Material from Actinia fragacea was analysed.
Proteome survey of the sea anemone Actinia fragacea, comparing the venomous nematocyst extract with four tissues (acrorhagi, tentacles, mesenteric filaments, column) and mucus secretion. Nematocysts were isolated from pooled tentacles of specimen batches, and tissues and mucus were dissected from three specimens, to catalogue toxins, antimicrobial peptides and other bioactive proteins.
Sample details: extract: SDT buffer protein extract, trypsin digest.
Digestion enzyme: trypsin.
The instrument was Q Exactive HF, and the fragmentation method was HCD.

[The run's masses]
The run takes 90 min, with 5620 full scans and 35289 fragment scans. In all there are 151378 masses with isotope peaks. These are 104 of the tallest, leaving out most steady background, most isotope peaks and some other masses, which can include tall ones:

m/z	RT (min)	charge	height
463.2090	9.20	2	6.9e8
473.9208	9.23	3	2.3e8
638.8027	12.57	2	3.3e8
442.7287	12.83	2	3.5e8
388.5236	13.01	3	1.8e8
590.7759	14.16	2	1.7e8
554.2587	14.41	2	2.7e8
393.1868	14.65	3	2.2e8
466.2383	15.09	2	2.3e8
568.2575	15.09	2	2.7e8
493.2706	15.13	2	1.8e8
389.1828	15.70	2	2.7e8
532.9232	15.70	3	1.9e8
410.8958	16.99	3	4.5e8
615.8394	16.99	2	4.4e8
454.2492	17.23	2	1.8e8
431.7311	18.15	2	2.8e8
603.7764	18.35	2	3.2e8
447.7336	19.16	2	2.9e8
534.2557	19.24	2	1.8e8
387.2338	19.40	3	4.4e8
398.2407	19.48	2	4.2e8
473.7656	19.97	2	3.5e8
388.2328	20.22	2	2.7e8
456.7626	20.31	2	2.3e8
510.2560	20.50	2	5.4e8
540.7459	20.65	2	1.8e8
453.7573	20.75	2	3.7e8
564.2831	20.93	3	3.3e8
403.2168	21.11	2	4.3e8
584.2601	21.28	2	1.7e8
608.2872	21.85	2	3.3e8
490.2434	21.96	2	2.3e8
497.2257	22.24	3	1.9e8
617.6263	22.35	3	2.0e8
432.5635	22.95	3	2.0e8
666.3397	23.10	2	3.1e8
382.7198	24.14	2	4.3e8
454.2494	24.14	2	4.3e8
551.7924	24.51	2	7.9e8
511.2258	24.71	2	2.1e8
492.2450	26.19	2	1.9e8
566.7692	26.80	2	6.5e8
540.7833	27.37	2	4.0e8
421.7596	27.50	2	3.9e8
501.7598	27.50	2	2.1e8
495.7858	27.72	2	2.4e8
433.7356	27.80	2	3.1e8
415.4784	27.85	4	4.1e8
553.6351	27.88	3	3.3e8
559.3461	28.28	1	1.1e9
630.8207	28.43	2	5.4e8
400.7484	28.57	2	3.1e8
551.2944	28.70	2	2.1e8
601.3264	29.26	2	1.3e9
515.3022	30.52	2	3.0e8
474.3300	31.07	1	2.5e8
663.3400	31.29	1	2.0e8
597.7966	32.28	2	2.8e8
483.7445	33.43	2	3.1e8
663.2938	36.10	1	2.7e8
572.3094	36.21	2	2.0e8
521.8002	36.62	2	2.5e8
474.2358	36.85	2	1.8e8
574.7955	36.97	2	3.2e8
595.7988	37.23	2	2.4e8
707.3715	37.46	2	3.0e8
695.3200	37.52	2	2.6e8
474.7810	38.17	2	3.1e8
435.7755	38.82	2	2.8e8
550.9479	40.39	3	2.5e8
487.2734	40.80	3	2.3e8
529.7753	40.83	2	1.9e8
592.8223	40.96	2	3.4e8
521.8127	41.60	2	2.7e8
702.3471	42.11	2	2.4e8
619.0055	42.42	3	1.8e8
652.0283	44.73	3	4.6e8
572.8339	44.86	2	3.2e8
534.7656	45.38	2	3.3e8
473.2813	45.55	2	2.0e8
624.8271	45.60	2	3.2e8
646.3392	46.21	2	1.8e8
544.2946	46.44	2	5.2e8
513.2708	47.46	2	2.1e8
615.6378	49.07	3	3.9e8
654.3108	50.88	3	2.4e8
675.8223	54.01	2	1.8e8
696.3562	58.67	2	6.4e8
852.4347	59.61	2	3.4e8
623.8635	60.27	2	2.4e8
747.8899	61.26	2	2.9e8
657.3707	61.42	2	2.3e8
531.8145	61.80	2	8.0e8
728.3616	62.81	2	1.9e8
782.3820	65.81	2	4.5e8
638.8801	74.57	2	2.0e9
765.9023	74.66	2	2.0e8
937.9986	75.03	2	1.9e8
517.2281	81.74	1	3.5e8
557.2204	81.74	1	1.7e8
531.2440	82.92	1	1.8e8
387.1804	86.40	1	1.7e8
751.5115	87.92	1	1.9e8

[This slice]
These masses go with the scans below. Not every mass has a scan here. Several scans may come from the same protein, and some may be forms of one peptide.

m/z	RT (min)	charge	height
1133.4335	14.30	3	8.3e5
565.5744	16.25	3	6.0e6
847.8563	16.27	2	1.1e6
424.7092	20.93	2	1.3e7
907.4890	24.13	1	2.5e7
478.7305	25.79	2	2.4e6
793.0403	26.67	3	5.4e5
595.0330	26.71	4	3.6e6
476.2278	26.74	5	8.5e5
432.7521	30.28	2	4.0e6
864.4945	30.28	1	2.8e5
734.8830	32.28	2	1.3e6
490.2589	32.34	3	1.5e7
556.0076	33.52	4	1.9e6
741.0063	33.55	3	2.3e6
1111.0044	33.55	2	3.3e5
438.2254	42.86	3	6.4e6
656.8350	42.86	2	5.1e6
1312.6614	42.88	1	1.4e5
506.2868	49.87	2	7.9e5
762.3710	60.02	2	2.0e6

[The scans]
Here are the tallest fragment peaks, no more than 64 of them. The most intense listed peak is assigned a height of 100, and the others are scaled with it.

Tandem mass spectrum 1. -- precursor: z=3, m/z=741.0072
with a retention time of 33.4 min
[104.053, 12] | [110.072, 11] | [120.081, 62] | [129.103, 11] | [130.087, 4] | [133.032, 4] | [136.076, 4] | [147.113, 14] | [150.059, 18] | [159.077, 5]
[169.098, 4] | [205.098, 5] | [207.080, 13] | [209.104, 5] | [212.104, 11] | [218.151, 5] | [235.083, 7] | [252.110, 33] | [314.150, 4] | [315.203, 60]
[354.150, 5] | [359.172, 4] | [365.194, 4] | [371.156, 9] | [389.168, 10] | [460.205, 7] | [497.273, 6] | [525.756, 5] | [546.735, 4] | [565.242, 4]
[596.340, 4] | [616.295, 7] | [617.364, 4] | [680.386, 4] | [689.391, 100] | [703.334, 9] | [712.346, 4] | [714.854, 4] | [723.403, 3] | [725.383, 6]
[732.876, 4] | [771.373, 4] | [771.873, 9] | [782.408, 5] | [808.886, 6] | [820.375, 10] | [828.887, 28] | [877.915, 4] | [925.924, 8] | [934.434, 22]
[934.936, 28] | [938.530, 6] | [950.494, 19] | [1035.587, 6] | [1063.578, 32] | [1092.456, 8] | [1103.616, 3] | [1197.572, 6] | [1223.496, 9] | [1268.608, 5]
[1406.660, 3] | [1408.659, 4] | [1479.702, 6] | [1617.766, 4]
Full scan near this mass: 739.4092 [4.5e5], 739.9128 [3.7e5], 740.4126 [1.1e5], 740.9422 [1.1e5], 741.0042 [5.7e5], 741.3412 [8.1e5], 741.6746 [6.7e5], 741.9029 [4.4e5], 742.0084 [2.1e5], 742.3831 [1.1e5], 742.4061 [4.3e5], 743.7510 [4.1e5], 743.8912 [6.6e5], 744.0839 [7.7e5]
ID: NHHAGVIC(cam)ERPGVNDPNFGM
Estimated confidence: 99%
From: Deleted in malignant brain tumors 1 protein-like (LOC116301324, A0A6P8IHA4, Actinia tenebrosa)
Identified fragments: {"120.08": "imm(F)", "252.11": "b2", "828.89": "b15^2", "934.94": "b17^2 iso1", "934.43": "b17^2", "150.06": "y1", "207.08": "y2", "104.05": "imm(M)", "110.07": "imm(H)", "389.17": "b3", "820.38": "b15-NH3^2", "371.16": "b3-H2O", "925.92": "b17-NH3^2", "235.08": "b2-NH3", "460.21": "b4", "616.30": "b6", "354.15": "y3", "771.37": "b14^2", "365.19": "b7^2", "712.35": "b7-NH3", "359.17": "internal PNF", "565.24": "y5"}

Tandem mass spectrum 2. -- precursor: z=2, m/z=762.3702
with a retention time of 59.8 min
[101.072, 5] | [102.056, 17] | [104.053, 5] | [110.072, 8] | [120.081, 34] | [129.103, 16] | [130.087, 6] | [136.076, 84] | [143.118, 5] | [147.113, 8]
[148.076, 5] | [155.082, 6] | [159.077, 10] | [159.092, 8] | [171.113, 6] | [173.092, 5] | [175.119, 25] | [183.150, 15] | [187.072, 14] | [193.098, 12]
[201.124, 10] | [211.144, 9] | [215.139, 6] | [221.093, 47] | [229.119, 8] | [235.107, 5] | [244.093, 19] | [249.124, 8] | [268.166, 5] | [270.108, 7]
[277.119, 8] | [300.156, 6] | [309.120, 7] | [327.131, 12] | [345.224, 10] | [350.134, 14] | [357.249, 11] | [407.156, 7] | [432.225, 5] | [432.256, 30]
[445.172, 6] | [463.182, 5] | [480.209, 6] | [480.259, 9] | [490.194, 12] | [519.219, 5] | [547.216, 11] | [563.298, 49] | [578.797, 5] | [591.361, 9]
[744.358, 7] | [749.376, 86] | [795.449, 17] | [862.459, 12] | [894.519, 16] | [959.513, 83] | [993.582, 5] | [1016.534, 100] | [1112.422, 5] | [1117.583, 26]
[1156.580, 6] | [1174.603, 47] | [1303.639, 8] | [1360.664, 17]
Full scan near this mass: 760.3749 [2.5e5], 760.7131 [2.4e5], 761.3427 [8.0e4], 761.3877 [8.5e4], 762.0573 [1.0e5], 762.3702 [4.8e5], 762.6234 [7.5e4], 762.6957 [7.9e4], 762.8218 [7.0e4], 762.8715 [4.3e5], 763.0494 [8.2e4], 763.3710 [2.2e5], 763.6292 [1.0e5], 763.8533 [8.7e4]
ID: YGEGTGPIWMSGLR
Estimated confidence: 99%
From: Deleted in malignant brain tumors 1 protein-like (LOC116301324, A0A6P8IHA4, Actinia tenebrosa)
Identified fragments: {"1016.53": "y9", "749.38": "y6", "136.08": "imm(Y)", "959.51": "y8", "563.30": "y5", "221.09": "b2", "1174.60": "y11", "432.26": "y4", "1117.58": "y10", "175.12": "y1", "244.09": "internal GEG", "102.06": "imm(E)", "1360.66": "y13", "183.15": "internal PI-CO", "350.13": "b3", "187.07": "internal GE", "862.46": "y7", "490.19": "b5-H2O", "193.10": "a2", "547.22": "b6-H2O", "345.22": "y3", "159.08": "internal GT", "211.14": "internal PI", "480.26": "y8^2", "1303.64": "y12", "159.09": "imm(W)", "407.16": "b4", "171.11": "internal GL", "155.08": "internal GP", "143.12": "internal GL-CO", "268.17": "internal GPI", "578.80": "y11-H2O^2", "104.05": "imm(M)"}

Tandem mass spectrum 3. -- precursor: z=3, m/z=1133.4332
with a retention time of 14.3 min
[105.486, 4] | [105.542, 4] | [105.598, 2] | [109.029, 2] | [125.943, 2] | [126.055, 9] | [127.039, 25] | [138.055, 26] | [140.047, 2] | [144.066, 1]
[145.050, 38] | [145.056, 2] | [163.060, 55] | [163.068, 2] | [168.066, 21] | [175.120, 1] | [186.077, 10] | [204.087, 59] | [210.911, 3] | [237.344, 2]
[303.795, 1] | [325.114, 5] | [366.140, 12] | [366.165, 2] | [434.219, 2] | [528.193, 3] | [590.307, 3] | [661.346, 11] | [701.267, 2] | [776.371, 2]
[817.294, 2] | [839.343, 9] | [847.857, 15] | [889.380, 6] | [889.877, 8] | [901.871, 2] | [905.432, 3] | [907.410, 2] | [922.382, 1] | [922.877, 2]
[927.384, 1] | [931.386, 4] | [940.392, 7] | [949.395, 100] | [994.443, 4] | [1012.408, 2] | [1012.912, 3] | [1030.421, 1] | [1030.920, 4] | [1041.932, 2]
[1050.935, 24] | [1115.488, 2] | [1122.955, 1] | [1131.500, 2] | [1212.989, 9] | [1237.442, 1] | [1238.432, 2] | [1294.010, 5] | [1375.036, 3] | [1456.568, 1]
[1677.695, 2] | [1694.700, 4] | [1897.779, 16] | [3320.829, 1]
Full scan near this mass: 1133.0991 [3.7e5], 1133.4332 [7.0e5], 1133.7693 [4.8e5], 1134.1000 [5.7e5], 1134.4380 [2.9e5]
ID: TTSC(cam)N(HexNAc2Hex8)HSMDAGVVC(cam)R as its M+1 isotope
Estimated confidence: 90%
From: Deleted in malignant brain tumors 1 protein-like (LOC116301324, A0A6P8IHA4, Actinia tenebrosa)
Identified fragments: {"949.40": "Y1^2", "204.09": "HexNAc oxonium", "138.06": "HexNAc fragment oxonium", "1050.94": "Y2^2", "168.07": "HexNAc-2H2O oxonium", "1897.78": "Y1", "847.86": "Y0^2", "366.14": "HexHexNAc oxonium", "661.35": "y6", "186.08": "HexNAc-H2O oxonium", "1212.99": "Y4^2", "1294.01": "Y5^2", "994.44": "y9", "1694.70": "Y0", "590.31": "y5", "528.19": "Hex2HexNAc oxonium", "434.22": "y3", "1131.50": "y10", "701.27": "b6", "907.41": "y8", "776.37": "y7", "175.12": "y1", "144.07": "HexNAc fragment oxonium"}

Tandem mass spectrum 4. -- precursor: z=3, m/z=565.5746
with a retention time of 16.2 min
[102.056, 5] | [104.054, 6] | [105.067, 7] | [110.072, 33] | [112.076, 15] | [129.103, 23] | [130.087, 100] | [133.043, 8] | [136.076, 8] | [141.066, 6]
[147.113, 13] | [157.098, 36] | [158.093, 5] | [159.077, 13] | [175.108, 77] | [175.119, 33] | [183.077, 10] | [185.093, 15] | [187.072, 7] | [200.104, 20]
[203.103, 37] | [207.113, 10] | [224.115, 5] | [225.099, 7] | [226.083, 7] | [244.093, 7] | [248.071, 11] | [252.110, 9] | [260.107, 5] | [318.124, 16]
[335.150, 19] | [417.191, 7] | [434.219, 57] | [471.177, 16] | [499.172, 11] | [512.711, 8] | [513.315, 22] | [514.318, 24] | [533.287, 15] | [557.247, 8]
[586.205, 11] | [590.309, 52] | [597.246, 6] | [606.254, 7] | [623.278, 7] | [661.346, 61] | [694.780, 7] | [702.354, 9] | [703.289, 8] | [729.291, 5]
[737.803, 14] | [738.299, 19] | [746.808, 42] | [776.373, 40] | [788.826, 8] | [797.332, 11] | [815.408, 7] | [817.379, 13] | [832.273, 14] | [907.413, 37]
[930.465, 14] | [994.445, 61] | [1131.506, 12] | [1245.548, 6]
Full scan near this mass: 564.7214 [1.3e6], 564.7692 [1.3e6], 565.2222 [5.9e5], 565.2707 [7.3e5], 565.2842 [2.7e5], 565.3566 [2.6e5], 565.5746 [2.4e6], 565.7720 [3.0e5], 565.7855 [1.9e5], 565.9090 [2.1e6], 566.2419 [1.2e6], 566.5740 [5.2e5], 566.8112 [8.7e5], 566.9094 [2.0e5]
ID: TTSC(cam)NHSMDAGVVC(cam)R
Estimated confidence: 99%
From: Deleted in malignant brain tumors 1 protein-like (LOC116301324, A0A6P8IHA4, Actinia tenebrosa)
Identified fragments: {"175.11": "a2", "661.35": "y6", "994.45": "y9", "434.22": "y3", "590.31": "y5", "746.81": "y13^2", "776.37": "y7", "907.41": "y8", "203.10": "b2", "157.10": "internal GV", "110.07": "imm(H)", "175.12": "y1", "129.10": "internal GV-CO", "738.30": "y13-NH3^2", "335.15": "y2", "318.12": "y2-NH3", "533.29": "y4", "185.09": "b2-H2O", "737.80": "y13-H2O^2", "159.08": "internal DA-CO", "1131.51": "y10", "499.17": "internal SC(cam)NH", "797.33": "y14^2", "248.07": "internal SC(cam)", "252.11": "internal NH", "133.04": "imm(C(cam))", "788.83": "y14-NH3^2", "557.25": "y10-H2O^2", "703.29": "y12^2", "417.19": "y3-NH3", "244.09": "internal DAG", "187.07": "internal DA", "225.10": "internal HS", "694.78": "y12-NH3^2", "623.28": "y11^2", "1245.55": "y11", "104.05": "imm(M)", "224.12": "internal NH-CO", "158.09": "y1-NH3", "260.11": "internal VC(cam)"}

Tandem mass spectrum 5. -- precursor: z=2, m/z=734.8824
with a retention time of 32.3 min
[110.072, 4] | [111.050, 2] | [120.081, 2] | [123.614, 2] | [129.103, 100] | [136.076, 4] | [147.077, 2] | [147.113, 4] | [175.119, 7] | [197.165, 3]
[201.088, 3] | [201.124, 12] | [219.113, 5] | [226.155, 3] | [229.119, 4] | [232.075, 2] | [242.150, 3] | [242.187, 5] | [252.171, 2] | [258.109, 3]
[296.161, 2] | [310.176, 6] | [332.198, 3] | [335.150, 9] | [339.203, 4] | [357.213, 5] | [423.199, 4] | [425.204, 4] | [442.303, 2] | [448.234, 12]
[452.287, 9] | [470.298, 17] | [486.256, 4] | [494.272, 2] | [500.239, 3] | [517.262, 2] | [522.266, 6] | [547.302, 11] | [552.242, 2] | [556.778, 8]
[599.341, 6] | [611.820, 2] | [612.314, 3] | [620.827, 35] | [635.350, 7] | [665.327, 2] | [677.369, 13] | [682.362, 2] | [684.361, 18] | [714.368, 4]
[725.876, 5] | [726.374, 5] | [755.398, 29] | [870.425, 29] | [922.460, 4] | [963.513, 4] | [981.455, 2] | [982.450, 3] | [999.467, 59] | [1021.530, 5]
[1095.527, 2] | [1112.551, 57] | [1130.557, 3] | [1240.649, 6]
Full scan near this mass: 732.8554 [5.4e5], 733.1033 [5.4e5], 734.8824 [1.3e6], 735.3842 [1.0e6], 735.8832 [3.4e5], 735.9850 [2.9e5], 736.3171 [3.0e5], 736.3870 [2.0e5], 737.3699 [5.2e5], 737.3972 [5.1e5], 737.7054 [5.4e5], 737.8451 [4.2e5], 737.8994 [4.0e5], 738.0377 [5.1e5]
ID: DLKLEDAHVIC(cam)R
Estimated confidence: 99%
From: Deleted in malignant brain tumors 1 protein-like (LOC116301324, A0A6P8IHA4, Actinia tenebrosa)
Identified fragments: {"999.47": "y8", "1112.55": "y9", "620.83": "y10^2", "755.40": "y6", "870.43": "y7", "684.36": "y5", "470.30": "b4", "677.37": "y11^2", "448.23": "y3", "201.12": "a2", "547.30": "y4", "452.29": "b4-H2O", "335.15": "y2", "556.78": "y9^2", "175.12": "y1", "1240.65": "y10", "599.34": "b5", "1021.53": "b9", "242.19": "internal LK", "357.21": "b3", "726.37": "p-NH3^2", "725.88": "p-H2O^2", "714.37": "b6", "339.20": "b3-H2O", "229.12": "b2", "922.46": "b8", "486.26": "internal KLED", "110.07": "imm(H)", "423.20": "internal DAHV", "612.31": "y10-NH3^2", "500.24": "y8^2", "982.45": "y8-NH3", "611.82": "y10-H2O^2", "442.30": "a4", "981.46": "y8-H2O", "1095.53": "y9-NH3"}

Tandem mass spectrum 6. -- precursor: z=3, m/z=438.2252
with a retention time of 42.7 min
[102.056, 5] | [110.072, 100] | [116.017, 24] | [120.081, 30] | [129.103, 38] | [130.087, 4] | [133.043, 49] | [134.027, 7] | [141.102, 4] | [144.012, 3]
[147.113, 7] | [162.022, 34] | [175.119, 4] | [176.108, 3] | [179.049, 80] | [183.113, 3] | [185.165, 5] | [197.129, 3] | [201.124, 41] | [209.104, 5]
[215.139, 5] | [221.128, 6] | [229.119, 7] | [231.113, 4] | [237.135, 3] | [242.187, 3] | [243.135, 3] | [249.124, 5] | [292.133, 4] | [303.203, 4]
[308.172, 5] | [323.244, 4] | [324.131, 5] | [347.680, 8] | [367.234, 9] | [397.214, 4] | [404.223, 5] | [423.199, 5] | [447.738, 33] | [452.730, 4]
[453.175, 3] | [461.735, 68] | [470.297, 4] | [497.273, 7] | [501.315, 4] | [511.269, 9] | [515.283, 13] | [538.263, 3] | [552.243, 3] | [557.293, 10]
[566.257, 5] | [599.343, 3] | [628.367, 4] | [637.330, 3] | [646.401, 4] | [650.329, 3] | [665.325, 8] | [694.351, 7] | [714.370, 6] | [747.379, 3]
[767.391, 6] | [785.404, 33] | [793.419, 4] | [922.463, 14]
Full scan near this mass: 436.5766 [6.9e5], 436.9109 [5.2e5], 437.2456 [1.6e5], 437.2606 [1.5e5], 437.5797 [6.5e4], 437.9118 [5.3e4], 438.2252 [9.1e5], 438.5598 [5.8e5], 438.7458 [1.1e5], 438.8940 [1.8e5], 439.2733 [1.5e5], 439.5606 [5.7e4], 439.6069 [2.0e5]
Compared with scan 5, the neutral mass is about 156.10 Da lighter. Recurring here: scan 5's b2, b4, b5, b6 and b8. Shifted by that mass: that scan's y2 to 179.05 (y1 here), y3 to 292.13 (y2 here).
ID: DLKLEDAHVIC(cam)
Estimated confidence: 99%
From: Deleted in malignant brain tumors 1 protein-like (LOC116301324, A0A6P8IHA4, Actinia tenebrosa)
Identified fragments: {"110.07": "imm(H)", "179.05": "y1", "461.74": "b8^2", "133.04": "imm(C(cam))", "201.12": "a2", "785.40": "b7", "922.46": "b8", "511.27": "b9^2", "229.12": "b2", "714.37": "b6", "767.39": "b7-H2O", "209.10": "internal AH", "308.17": "internal AHV", "102.06": "imm(E)", "215.14": "internal LE-CO", "423.20": "internal DAHV", "324.13": "internal DAH", "470.30": "b4", "452.73": "b8-H2O^2", "292.13": "y2", "599.34": "b5", "453.18": "internal EDAH", "237.14": "internal HV", "243.14": "internal LE", "242.19": "internal LK"}

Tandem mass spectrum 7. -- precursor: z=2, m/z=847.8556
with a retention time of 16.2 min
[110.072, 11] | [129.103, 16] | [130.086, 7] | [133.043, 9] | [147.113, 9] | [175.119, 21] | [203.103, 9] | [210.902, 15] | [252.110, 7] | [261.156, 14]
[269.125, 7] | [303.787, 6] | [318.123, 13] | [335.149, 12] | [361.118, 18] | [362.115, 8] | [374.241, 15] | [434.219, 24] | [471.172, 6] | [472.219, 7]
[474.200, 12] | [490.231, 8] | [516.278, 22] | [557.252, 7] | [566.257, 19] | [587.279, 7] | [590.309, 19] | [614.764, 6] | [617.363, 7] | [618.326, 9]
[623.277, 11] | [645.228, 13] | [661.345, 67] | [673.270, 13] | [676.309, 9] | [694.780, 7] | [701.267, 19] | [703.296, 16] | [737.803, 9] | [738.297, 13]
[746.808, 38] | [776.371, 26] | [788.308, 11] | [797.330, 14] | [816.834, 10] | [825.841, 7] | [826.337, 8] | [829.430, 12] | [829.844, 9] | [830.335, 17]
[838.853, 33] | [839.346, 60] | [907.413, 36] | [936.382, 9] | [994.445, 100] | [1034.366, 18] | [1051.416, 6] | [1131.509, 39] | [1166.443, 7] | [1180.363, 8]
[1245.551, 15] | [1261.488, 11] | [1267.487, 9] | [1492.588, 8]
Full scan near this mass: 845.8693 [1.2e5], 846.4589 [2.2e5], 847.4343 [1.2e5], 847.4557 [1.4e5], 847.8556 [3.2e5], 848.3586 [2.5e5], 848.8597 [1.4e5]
Same neutral mass as scan 4, at another charge and at about the same time. Recurring here: scan 4's y8, y9, y10, y11, y11^2, y12^2, y13^2 and y14^2.
ID: TTSC(cam)NHSMDAGVVC(cam)R
Estimated confidence: 99%
From: Deleted in malignant brain tumors 1 protein-like (LOC116301324, A0A6P8IHA4, Actinia tenebrosa)
Identified fragments: {"994.45": "y9", "661.35": "y6", "839.35": "p-NH3^2", "1131.51": "y10", "746.81": "y13^2", "907.41": "y8", "838.85": "p-H2O^2", "776.37": "y7", "434.22": "y3", "175.12": "y1", "566.26": "y10^2", "701.27": "b6", "590.31": "y5", "1034.37": "b9", "703.30": "y12^2", "1245.55": "y11", "797.33": "y14^2", "318.12": "y2-NH3", "738.30": "y13-NH3^2", "673.27": "a6", "335.15": "y2", "1261.49": "b12", "788.31": "b7", "623.28": "y11^2", "110.07": "imm(H)", "203.10": "b2", "737.80": "y13-H2O^2", "133.04": "imm(C(cam))", "362.12": "internal SC(cam)N", "557.25": "y10-H2O^2", "252.11": "internal NH", "694.78": "y12-NH3^2", "614.76": "y11-NH3^2"}

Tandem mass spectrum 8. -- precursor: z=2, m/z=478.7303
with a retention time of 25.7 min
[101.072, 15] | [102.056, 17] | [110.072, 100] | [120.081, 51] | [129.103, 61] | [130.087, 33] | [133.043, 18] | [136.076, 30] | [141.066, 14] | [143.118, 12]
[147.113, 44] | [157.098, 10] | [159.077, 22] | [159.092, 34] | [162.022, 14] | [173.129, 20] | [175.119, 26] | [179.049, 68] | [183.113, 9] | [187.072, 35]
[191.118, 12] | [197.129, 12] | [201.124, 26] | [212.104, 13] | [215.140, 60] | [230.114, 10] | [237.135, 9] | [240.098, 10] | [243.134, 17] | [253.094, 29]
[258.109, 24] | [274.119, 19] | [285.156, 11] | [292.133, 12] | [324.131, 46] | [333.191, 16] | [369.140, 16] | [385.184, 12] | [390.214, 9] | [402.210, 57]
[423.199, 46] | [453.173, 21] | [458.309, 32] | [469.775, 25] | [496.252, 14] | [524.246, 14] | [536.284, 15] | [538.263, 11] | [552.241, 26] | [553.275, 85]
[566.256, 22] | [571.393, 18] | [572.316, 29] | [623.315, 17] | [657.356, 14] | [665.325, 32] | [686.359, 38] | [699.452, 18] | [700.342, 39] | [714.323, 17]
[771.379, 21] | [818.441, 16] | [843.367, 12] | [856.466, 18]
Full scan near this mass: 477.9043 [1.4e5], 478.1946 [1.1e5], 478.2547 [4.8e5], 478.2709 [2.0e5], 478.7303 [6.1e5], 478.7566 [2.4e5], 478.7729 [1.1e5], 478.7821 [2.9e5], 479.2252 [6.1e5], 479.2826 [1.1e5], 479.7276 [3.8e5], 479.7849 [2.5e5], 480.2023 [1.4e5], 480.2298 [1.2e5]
Compared with scan 6, this peptide measures about 356.21 Da lighter. Recurring here: that scan's y1 and y2. Moved by the same mass: scan 6's b5 to 243.13 (b2 here), b8 to 566.26 (b5 here).
ID: LEDAHVIC(cam)
Estimated confidence: 65%
From: Deleted in malignant brain tumors 1 protein-like (LOC116301324, A0A6P8IHA4, Actinia tenebrosa), if the peptide is right
Identified fragments: {"110.07": "imm(H)", "179.05": "y1", "215.14": "a2", "423.20": "internal DAHV", "324.13": "internal DAH", "665.33": "b6", "566.26": "b5", "453.17": "internal EDAH", "133.04": "imm(C(cam))", "243.13": "b2", "102.06": "imm(E)", "714.32": "y6", "292.13": "y2", "843.37": "y7", "538.26": "a5"}

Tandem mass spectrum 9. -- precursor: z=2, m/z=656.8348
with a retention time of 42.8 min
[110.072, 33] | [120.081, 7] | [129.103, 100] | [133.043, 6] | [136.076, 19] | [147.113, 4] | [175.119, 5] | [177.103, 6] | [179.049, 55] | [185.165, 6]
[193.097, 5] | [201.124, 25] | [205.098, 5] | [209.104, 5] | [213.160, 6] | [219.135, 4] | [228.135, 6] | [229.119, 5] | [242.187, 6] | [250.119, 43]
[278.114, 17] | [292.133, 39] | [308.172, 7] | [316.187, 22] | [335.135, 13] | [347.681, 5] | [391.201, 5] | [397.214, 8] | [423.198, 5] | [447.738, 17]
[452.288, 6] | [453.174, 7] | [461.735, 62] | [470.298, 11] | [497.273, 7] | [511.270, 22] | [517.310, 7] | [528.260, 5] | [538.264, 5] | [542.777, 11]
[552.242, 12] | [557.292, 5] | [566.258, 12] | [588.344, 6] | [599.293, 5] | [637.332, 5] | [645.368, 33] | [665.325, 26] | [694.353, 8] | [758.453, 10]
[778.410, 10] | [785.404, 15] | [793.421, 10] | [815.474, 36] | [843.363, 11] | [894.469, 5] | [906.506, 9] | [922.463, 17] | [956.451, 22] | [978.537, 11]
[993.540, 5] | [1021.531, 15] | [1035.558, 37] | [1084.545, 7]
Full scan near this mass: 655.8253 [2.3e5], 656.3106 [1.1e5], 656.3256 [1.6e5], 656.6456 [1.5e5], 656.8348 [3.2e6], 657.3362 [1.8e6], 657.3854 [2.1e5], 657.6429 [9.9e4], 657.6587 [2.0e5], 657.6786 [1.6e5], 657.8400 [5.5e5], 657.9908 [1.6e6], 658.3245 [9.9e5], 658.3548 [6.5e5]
The same neutral mass as scan 6, at another charge and at about the same time. Recurring here: scan 6's b2, b4, b7, b8, b8^2, b9^2, y1 and y2.
ID: DLKLEDAHVIC(cam)
Estimated confidence: 99%
From: Deleted in malignant brain tumors 1 protein-like (LOC116301324, A0A6P8IHA4, Actinia tenebrosa)
Identified fragments: {"461.74": "b8^2", "179.05": "y1", "292.13": "y2", "110.07": "imm(H)", "201.12": "a2", "956.45": "y8", "511.27": "b9^2", "922.46": "b8", "1021.53": "b9", "785.40": "b7", "542.78": "y9^2", "470.30": "b4", "843.36": "y7", "308.17": "internal AHV", "453.17": "internal EDAH", "1084.55": "y9", "133.04": "imm(C(cam))", "452.29": "b4-H2O", "993.54": "a9", "599.29": "y5", "229.12": "b2", "894.47": "a8", "423.20": "internal DAHV", "391.20": "y3", "528.26": "y4"}

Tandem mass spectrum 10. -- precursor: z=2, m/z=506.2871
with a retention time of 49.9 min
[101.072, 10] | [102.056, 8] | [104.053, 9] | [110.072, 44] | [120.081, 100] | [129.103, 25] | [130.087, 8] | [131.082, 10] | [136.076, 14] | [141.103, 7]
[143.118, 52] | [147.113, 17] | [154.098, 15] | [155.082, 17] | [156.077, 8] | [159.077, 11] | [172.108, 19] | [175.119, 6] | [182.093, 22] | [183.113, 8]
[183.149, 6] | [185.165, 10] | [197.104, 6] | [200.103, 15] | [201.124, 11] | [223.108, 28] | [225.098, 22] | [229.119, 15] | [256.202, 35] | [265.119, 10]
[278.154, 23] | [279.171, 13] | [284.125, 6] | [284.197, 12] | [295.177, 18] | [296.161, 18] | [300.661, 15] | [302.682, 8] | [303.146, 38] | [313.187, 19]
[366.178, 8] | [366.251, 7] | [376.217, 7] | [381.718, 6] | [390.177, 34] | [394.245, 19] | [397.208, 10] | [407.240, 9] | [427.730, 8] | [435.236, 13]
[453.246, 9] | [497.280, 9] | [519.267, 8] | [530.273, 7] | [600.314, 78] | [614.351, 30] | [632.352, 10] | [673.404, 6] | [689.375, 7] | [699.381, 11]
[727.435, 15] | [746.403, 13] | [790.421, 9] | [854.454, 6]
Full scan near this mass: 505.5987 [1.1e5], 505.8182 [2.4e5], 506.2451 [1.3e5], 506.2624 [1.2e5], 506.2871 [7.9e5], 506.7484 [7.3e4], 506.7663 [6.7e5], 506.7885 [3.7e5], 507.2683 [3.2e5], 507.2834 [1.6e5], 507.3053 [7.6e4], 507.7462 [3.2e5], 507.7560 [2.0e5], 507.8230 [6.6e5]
ID: QALVPISHF
Estimated confidence: 98%
From: Deleted in malignant brain tumors 1 protein-like (LOC116301324, A0A6P8IHA4, Actinia tenebrosa)
Identified fragments: {"120.08": "imm(F)", "600.31": "y5", "110.07": "imm(H)", "303.15": "y2", "390.18": "y3", "182.09": "b2-H2O", "225.10": "internal SH", "313.19": "b3", "394.25": "b4-H2O", "172.11": "a2", "296.16": "b3-NH3", "295.18": "b3-H2O", "300.66": "y5^2", "200.10": "b2", "435.24": "internal PISH", "284.20": "internal ALV", "201.12": "internal IS", "699.38": "y6", "101.07": "a1", "497.28": "p-H2O^2", "183.11": "internal IS-H2O", "197.10": "internal SH-CO"}

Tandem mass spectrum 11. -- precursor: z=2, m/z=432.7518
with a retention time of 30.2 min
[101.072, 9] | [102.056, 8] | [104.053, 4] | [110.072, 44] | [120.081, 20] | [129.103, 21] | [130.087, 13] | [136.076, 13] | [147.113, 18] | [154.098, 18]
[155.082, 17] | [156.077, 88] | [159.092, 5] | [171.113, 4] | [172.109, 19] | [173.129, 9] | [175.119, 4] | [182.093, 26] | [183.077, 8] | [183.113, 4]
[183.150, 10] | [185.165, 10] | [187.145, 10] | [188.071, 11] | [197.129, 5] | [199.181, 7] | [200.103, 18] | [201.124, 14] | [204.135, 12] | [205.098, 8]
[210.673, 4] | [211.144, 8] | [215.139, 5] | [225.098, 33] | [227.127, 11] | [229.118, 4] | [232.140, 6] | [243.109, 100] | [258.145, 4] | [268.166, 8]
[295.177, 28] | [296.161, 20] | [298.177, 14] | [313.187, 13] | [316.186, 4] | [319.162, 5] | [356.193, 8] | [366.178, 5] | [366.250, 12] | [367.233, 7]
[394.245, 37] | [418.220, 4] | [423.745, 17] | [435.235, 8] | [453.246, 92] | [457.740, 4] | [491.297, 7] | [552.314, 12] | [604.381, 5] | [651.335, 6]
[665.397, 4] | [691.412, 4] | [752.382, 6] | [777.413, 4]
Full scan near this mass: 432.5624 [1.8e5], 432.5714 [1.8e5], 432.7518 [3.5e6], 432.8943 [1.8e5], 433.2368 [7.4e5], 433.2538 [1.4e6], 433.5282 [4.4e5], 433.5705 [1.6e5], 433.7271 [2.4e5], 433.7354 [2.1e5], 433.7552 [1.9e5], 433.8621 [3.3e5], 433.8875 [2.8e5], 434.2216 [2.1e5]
Against scan 10, the neutral mass is about 147.07 Da lighter. Shared peaks include scan 10's b2 and b3. Shifted by that mass, divided by the ion's charge: that scan's y2 to 156.08 (y1 here), y3 to 243.11 (y2 here), y5 to 453.25 (y4 here), y5^2 to 227.13 (y4^2 here), y6 to 552.31 (y5 here).
ID: QALVPISH
Estimated confidence: 99%
From: Deleted in malignant brain tumors 1 protein-like (LOC116301324, A0A6P8IHA4, Actinia tenebrosa)
Identified fragments: {"243.11": "y2", "453.25": "y4", "156.08": "y1", "110.07": "imm(H)", "394.25": "b4-H2O", "225.10": "y2-H2O", "295.18": "b3-H2O", "182.09": "b2-H2O", "296.16": "b3-NH3", "172.11": "a2", "200.10": "b2", "423.75": "p-H2O^2", "298.18": "internal PIS", "201.12": "internal IS", "313.19": "b3", "552.31": "y5", "227.13": "y4^2", "183.15": "internal PI-CO", "173.13": "internal IS-CO", "101.07": "a1", "435.24": "y4-H2O", "211.14": "internal PI", "183.08": "b2-NH3", "356.19": "y3", "491.30": "b5-H2O", "197.13": "internal VP", "604.38": "b6-H2O", "183.11": "internal IS-H2O", "665.40": "y6", "691.41": "b7-H2O"}

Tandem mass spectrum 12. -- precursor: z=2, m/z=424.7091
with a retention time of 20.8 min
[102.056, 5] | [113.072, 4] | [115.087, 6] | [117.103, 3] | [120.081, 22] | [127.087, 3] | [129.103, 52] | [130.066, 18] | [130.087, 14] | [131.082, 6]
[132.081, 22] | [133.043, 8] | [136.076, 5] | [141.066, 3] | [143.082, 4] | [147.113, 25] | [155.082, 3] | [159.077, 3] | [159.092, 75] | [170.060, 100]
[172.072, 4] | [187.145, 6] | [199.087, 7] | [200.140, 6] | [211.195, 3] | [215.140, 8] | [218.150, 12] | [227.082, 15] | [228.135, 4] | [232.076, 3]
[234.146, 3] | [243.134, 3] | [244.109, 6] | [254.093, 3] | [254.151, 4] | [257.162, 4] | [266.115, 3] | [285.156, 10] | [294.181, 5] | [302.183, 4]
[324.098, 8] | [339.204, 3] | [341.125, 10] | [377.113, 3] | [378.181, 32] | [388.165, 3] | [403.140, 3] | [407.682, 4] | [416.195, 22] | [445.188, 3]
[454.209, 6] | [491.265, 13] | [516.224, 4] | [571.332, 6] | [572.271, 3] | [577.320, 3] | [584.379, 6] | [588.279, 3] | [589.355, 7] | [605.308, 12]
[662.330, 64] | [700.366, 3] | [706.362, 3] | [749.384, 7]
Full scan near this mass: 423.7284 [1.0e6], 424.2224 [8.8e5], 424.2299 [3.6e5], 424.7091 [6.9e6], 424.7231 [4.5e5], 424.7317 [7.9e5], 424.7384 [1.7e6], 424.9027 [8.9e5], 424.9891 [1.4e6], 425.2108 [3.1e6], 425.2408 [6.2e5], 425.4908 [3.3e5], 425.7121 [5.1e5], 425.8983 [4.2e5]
ID: WGNIC(cam)AK
Estimated confidence: 99%
From: Deleted in malignant brain tumors 1 protein-like (LOC116301324, A0A6P8IHA4, Actinia tenebrosa)
Identified fragments: {"159.09": "imm(W)", "662.33": "y6", "129.10": "y1-H2O", "378.18": "y3", "147.11": "y1", "416.20": "p-NH3^2", "130.09": "y1-NH3", "491.27": "y4", "605.31": "y5", "218.15": "y2", "285.16": "internal GNI", "341.13": "b3-NH3", "133.04": "imm(C(cam))", "454.21": "b4-NH3", "244.11": "b2", "200.14": "y2-H2O", "172.07": "internal GN", "228.14": "internal NI", "445.19": "internal GNIC(cam)", "232.08": "internal C(cam)A", "388.17": "internal NIC(cam)", "588.28": "y5-NH3"}

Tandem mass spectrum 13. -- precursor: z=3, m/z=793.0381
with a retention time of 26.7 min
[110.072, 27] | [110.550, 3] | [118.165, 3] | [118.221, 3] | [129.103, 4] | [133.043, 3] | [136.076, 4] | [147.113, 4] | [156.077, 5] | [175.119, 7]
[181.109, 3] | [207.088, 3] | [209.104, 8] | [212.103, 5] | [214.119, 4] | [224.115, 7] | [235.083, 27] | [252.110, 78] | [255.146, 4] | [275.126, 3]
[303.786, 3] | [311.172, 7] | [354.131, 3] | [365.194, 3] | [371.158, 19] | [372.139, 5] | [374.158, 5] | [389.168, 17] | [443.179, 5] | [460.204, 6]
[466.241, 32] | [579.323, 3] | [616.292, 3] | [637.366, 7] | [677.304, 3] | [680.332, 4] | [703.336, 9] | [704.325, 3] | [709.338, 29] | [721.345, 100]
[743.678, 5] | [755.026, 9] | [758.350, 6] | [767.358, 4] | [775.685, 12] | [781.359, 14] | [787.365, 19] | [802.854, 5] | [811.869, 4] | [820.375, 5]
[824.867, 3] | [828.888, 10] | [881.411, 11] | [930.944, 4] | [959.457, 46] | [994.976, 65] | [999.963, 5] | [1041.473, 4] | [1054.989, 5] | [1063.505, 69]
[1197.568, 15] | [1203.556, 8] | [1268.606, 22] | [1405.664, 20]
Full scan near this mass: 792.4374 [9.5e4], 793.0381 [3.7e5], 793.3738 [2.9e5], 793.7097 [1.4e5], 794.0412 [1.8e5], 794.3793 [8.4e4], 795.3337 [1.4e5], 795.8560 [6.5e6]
Compared with scan 1, the neutral mass is about 156.09 Da heavier. The peaks in common include scan 1's b2, b3, b4, b6, b7^2 and b15^2. Shifted by that mass: that scan's y5 to 721.35 (y6 here).
ID: NHHAGVIC(cam)ERPGVNDPNFGMR
Estimated confidence: 99%
From: Deleted in malignant brain tumors 1 protein-like (LOC116301324, A0A6P8IHA4, Actinia tenebrosa)
Identified fragments: {"721.35": "y6", "252.11": "b2", "1063.51": "y19^2", "994.98": "y18^2", "959.46": "y17^2", "709.34": "y19^3", "235.08": "b2-NH3", "110.07": "imm(H)", "787.37": "p-NH3^3", "371.16": "b3-H2O", "389.17": "b3", "881.41": "y15^2", "828.89": "b15^2", "755.03": "y20^3", "209.10": "internal HA", "1203.56": "y11", "224.12": "a2", "175.12": "y1", "460.20": "b4", "372.14": "b3-NH3", "1054.99": "y19-NH3^2", "443.18": "b4-NH3", "212.10": "internal PN", "820.38": "b15-NH3^2", "680.33": "y12^2", "214.12": "internal VN", "930.94": "y16^2", "181.11": "internal HA-CO", "275.13": "internal HH", "824.87": "y14^2", "704.33": "y6-NH3", "365.19": "b7^2", "616.29": "b6", "133.04": "imm(C(cam))"}

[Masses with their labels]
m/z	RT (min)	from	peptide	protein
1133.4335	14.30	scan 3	TTSC(cam)N(HexNAc2Hex8)HSMDAGVVC(cam)R as its M+1 isotope	Deleted in malignant brain tumors 1 protein-like (A0A6P8IHA4)
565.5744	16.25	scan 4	TTSC(cam)NHSMDAGVVC(cam)R	Deleted in malignant brain tumors 1 protein-like (A0A6P8IHA4)
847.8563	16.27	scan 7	TTSC(cam)NHSMDAGVVC(cam)R	Deleted in malignant brain tumors 1 protein-like (A0A6P8IHA4)
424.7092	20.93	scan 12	WGNIC(cam)AK	Deleted in malignant brain tumors 1 protein-like (A0A6P8IHA4)
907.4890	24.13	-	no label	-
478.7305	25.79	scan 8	LEDAHVIC(cam) (uncertain)	Deleted in malignant brain tumors 1 protein-like (A0A6P8IHA4), if the peptide is right
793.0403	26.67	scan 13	NHHAGVIC(cam)ERPGVNDPNFGMR	Deleted in malignant brain tumors 1 protein-like (A0A6P8IHA4)
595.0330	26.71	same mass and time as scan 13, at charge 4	NHHAGVIC(cam)ERPGVNDPNFGMR	Deleted in malignant brain tumors 1 protein-like (A0A6P8IHA4)
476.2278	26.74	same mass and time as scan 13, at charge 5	NHHAGVIC(cam)ERPGVNDPNFGMR	Deleted in malignant brain tumors 1 protein-like (A0A6P8IHA4)
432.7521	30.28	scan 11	QALVPISH	Deleted in malignant brain tumors 1 protein-like (A0A6P8IHA4)
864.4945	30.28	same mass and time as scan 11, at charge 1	QALVPISH	Deleted in malignant brain tumors 1 protein-like (A0A6P8IHA4)
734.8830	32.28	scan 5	DLKLEDAHVIC(cam)R	Deleted in malignant brain tumors 1 protein-like (A0A6P8IHA4)
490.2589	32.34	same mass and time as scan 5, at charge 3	DLKLEDAHVIC(cam)R	Deleted in malignant brain tumors 1 protein-like (A0A6P8IHA4)
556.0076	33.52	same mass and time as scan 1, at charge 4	NHHAGVIC(cam)ERPGVNDPNFGM	Deleted in malignant brain tumors 1 protein-like (A0A6P8IHA4)
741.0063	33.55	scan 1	NHHAGVIC(cam)ERPGVNDPNFGM	Deleted in malignant brain tumors 1 protein-like (A0A6P8IHA4)
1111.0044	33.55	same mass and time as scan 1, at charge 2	NHHAGVIC(cam)ERPGVNDPNFGM	Deleted in malignant brain tumors 1 protein-like (A0A6P8IHA4)
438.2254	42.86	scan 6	DLKLEDAHVIC(cam)	Deleted in malignant brain tumors 1 protein-like (A0A6P8IHA4)
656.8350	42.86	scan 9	DLKLEDAHVIC(cam)	Deleted in malignant brain tumors 1 protein-like (A0A6P8IHA4)
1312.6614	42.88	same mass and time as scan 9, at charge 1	DLKLEDAHVIC(cam)	Deleted in malignant brain tumors 1 protein-like (A0A6P8IHA4)
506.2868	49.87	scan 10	QALVPISHF	Deleted in malignant brain tumors 1 protein-like (A0A6P8IHA4)
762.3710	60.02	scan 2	YGEGTGPIWMSGLR	Deleted in malignant brain tumors 1 protein-like (A0A6P8IHA4)

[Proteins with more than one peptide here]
- Scans 1, 2, 3, 4, 5, 6, 7, 9, 10, 11, 12 and 13: 9 peptides of Deleted in malignant brain tumors 1 protein-like (LOC116301324, A0A6P8IHA4, Actinia tenebrosa). These scans cover residues 494-512, 639-652, 671-685, 738-746 and 783-803 of its 1386 residues. Scan 8 may belong here too.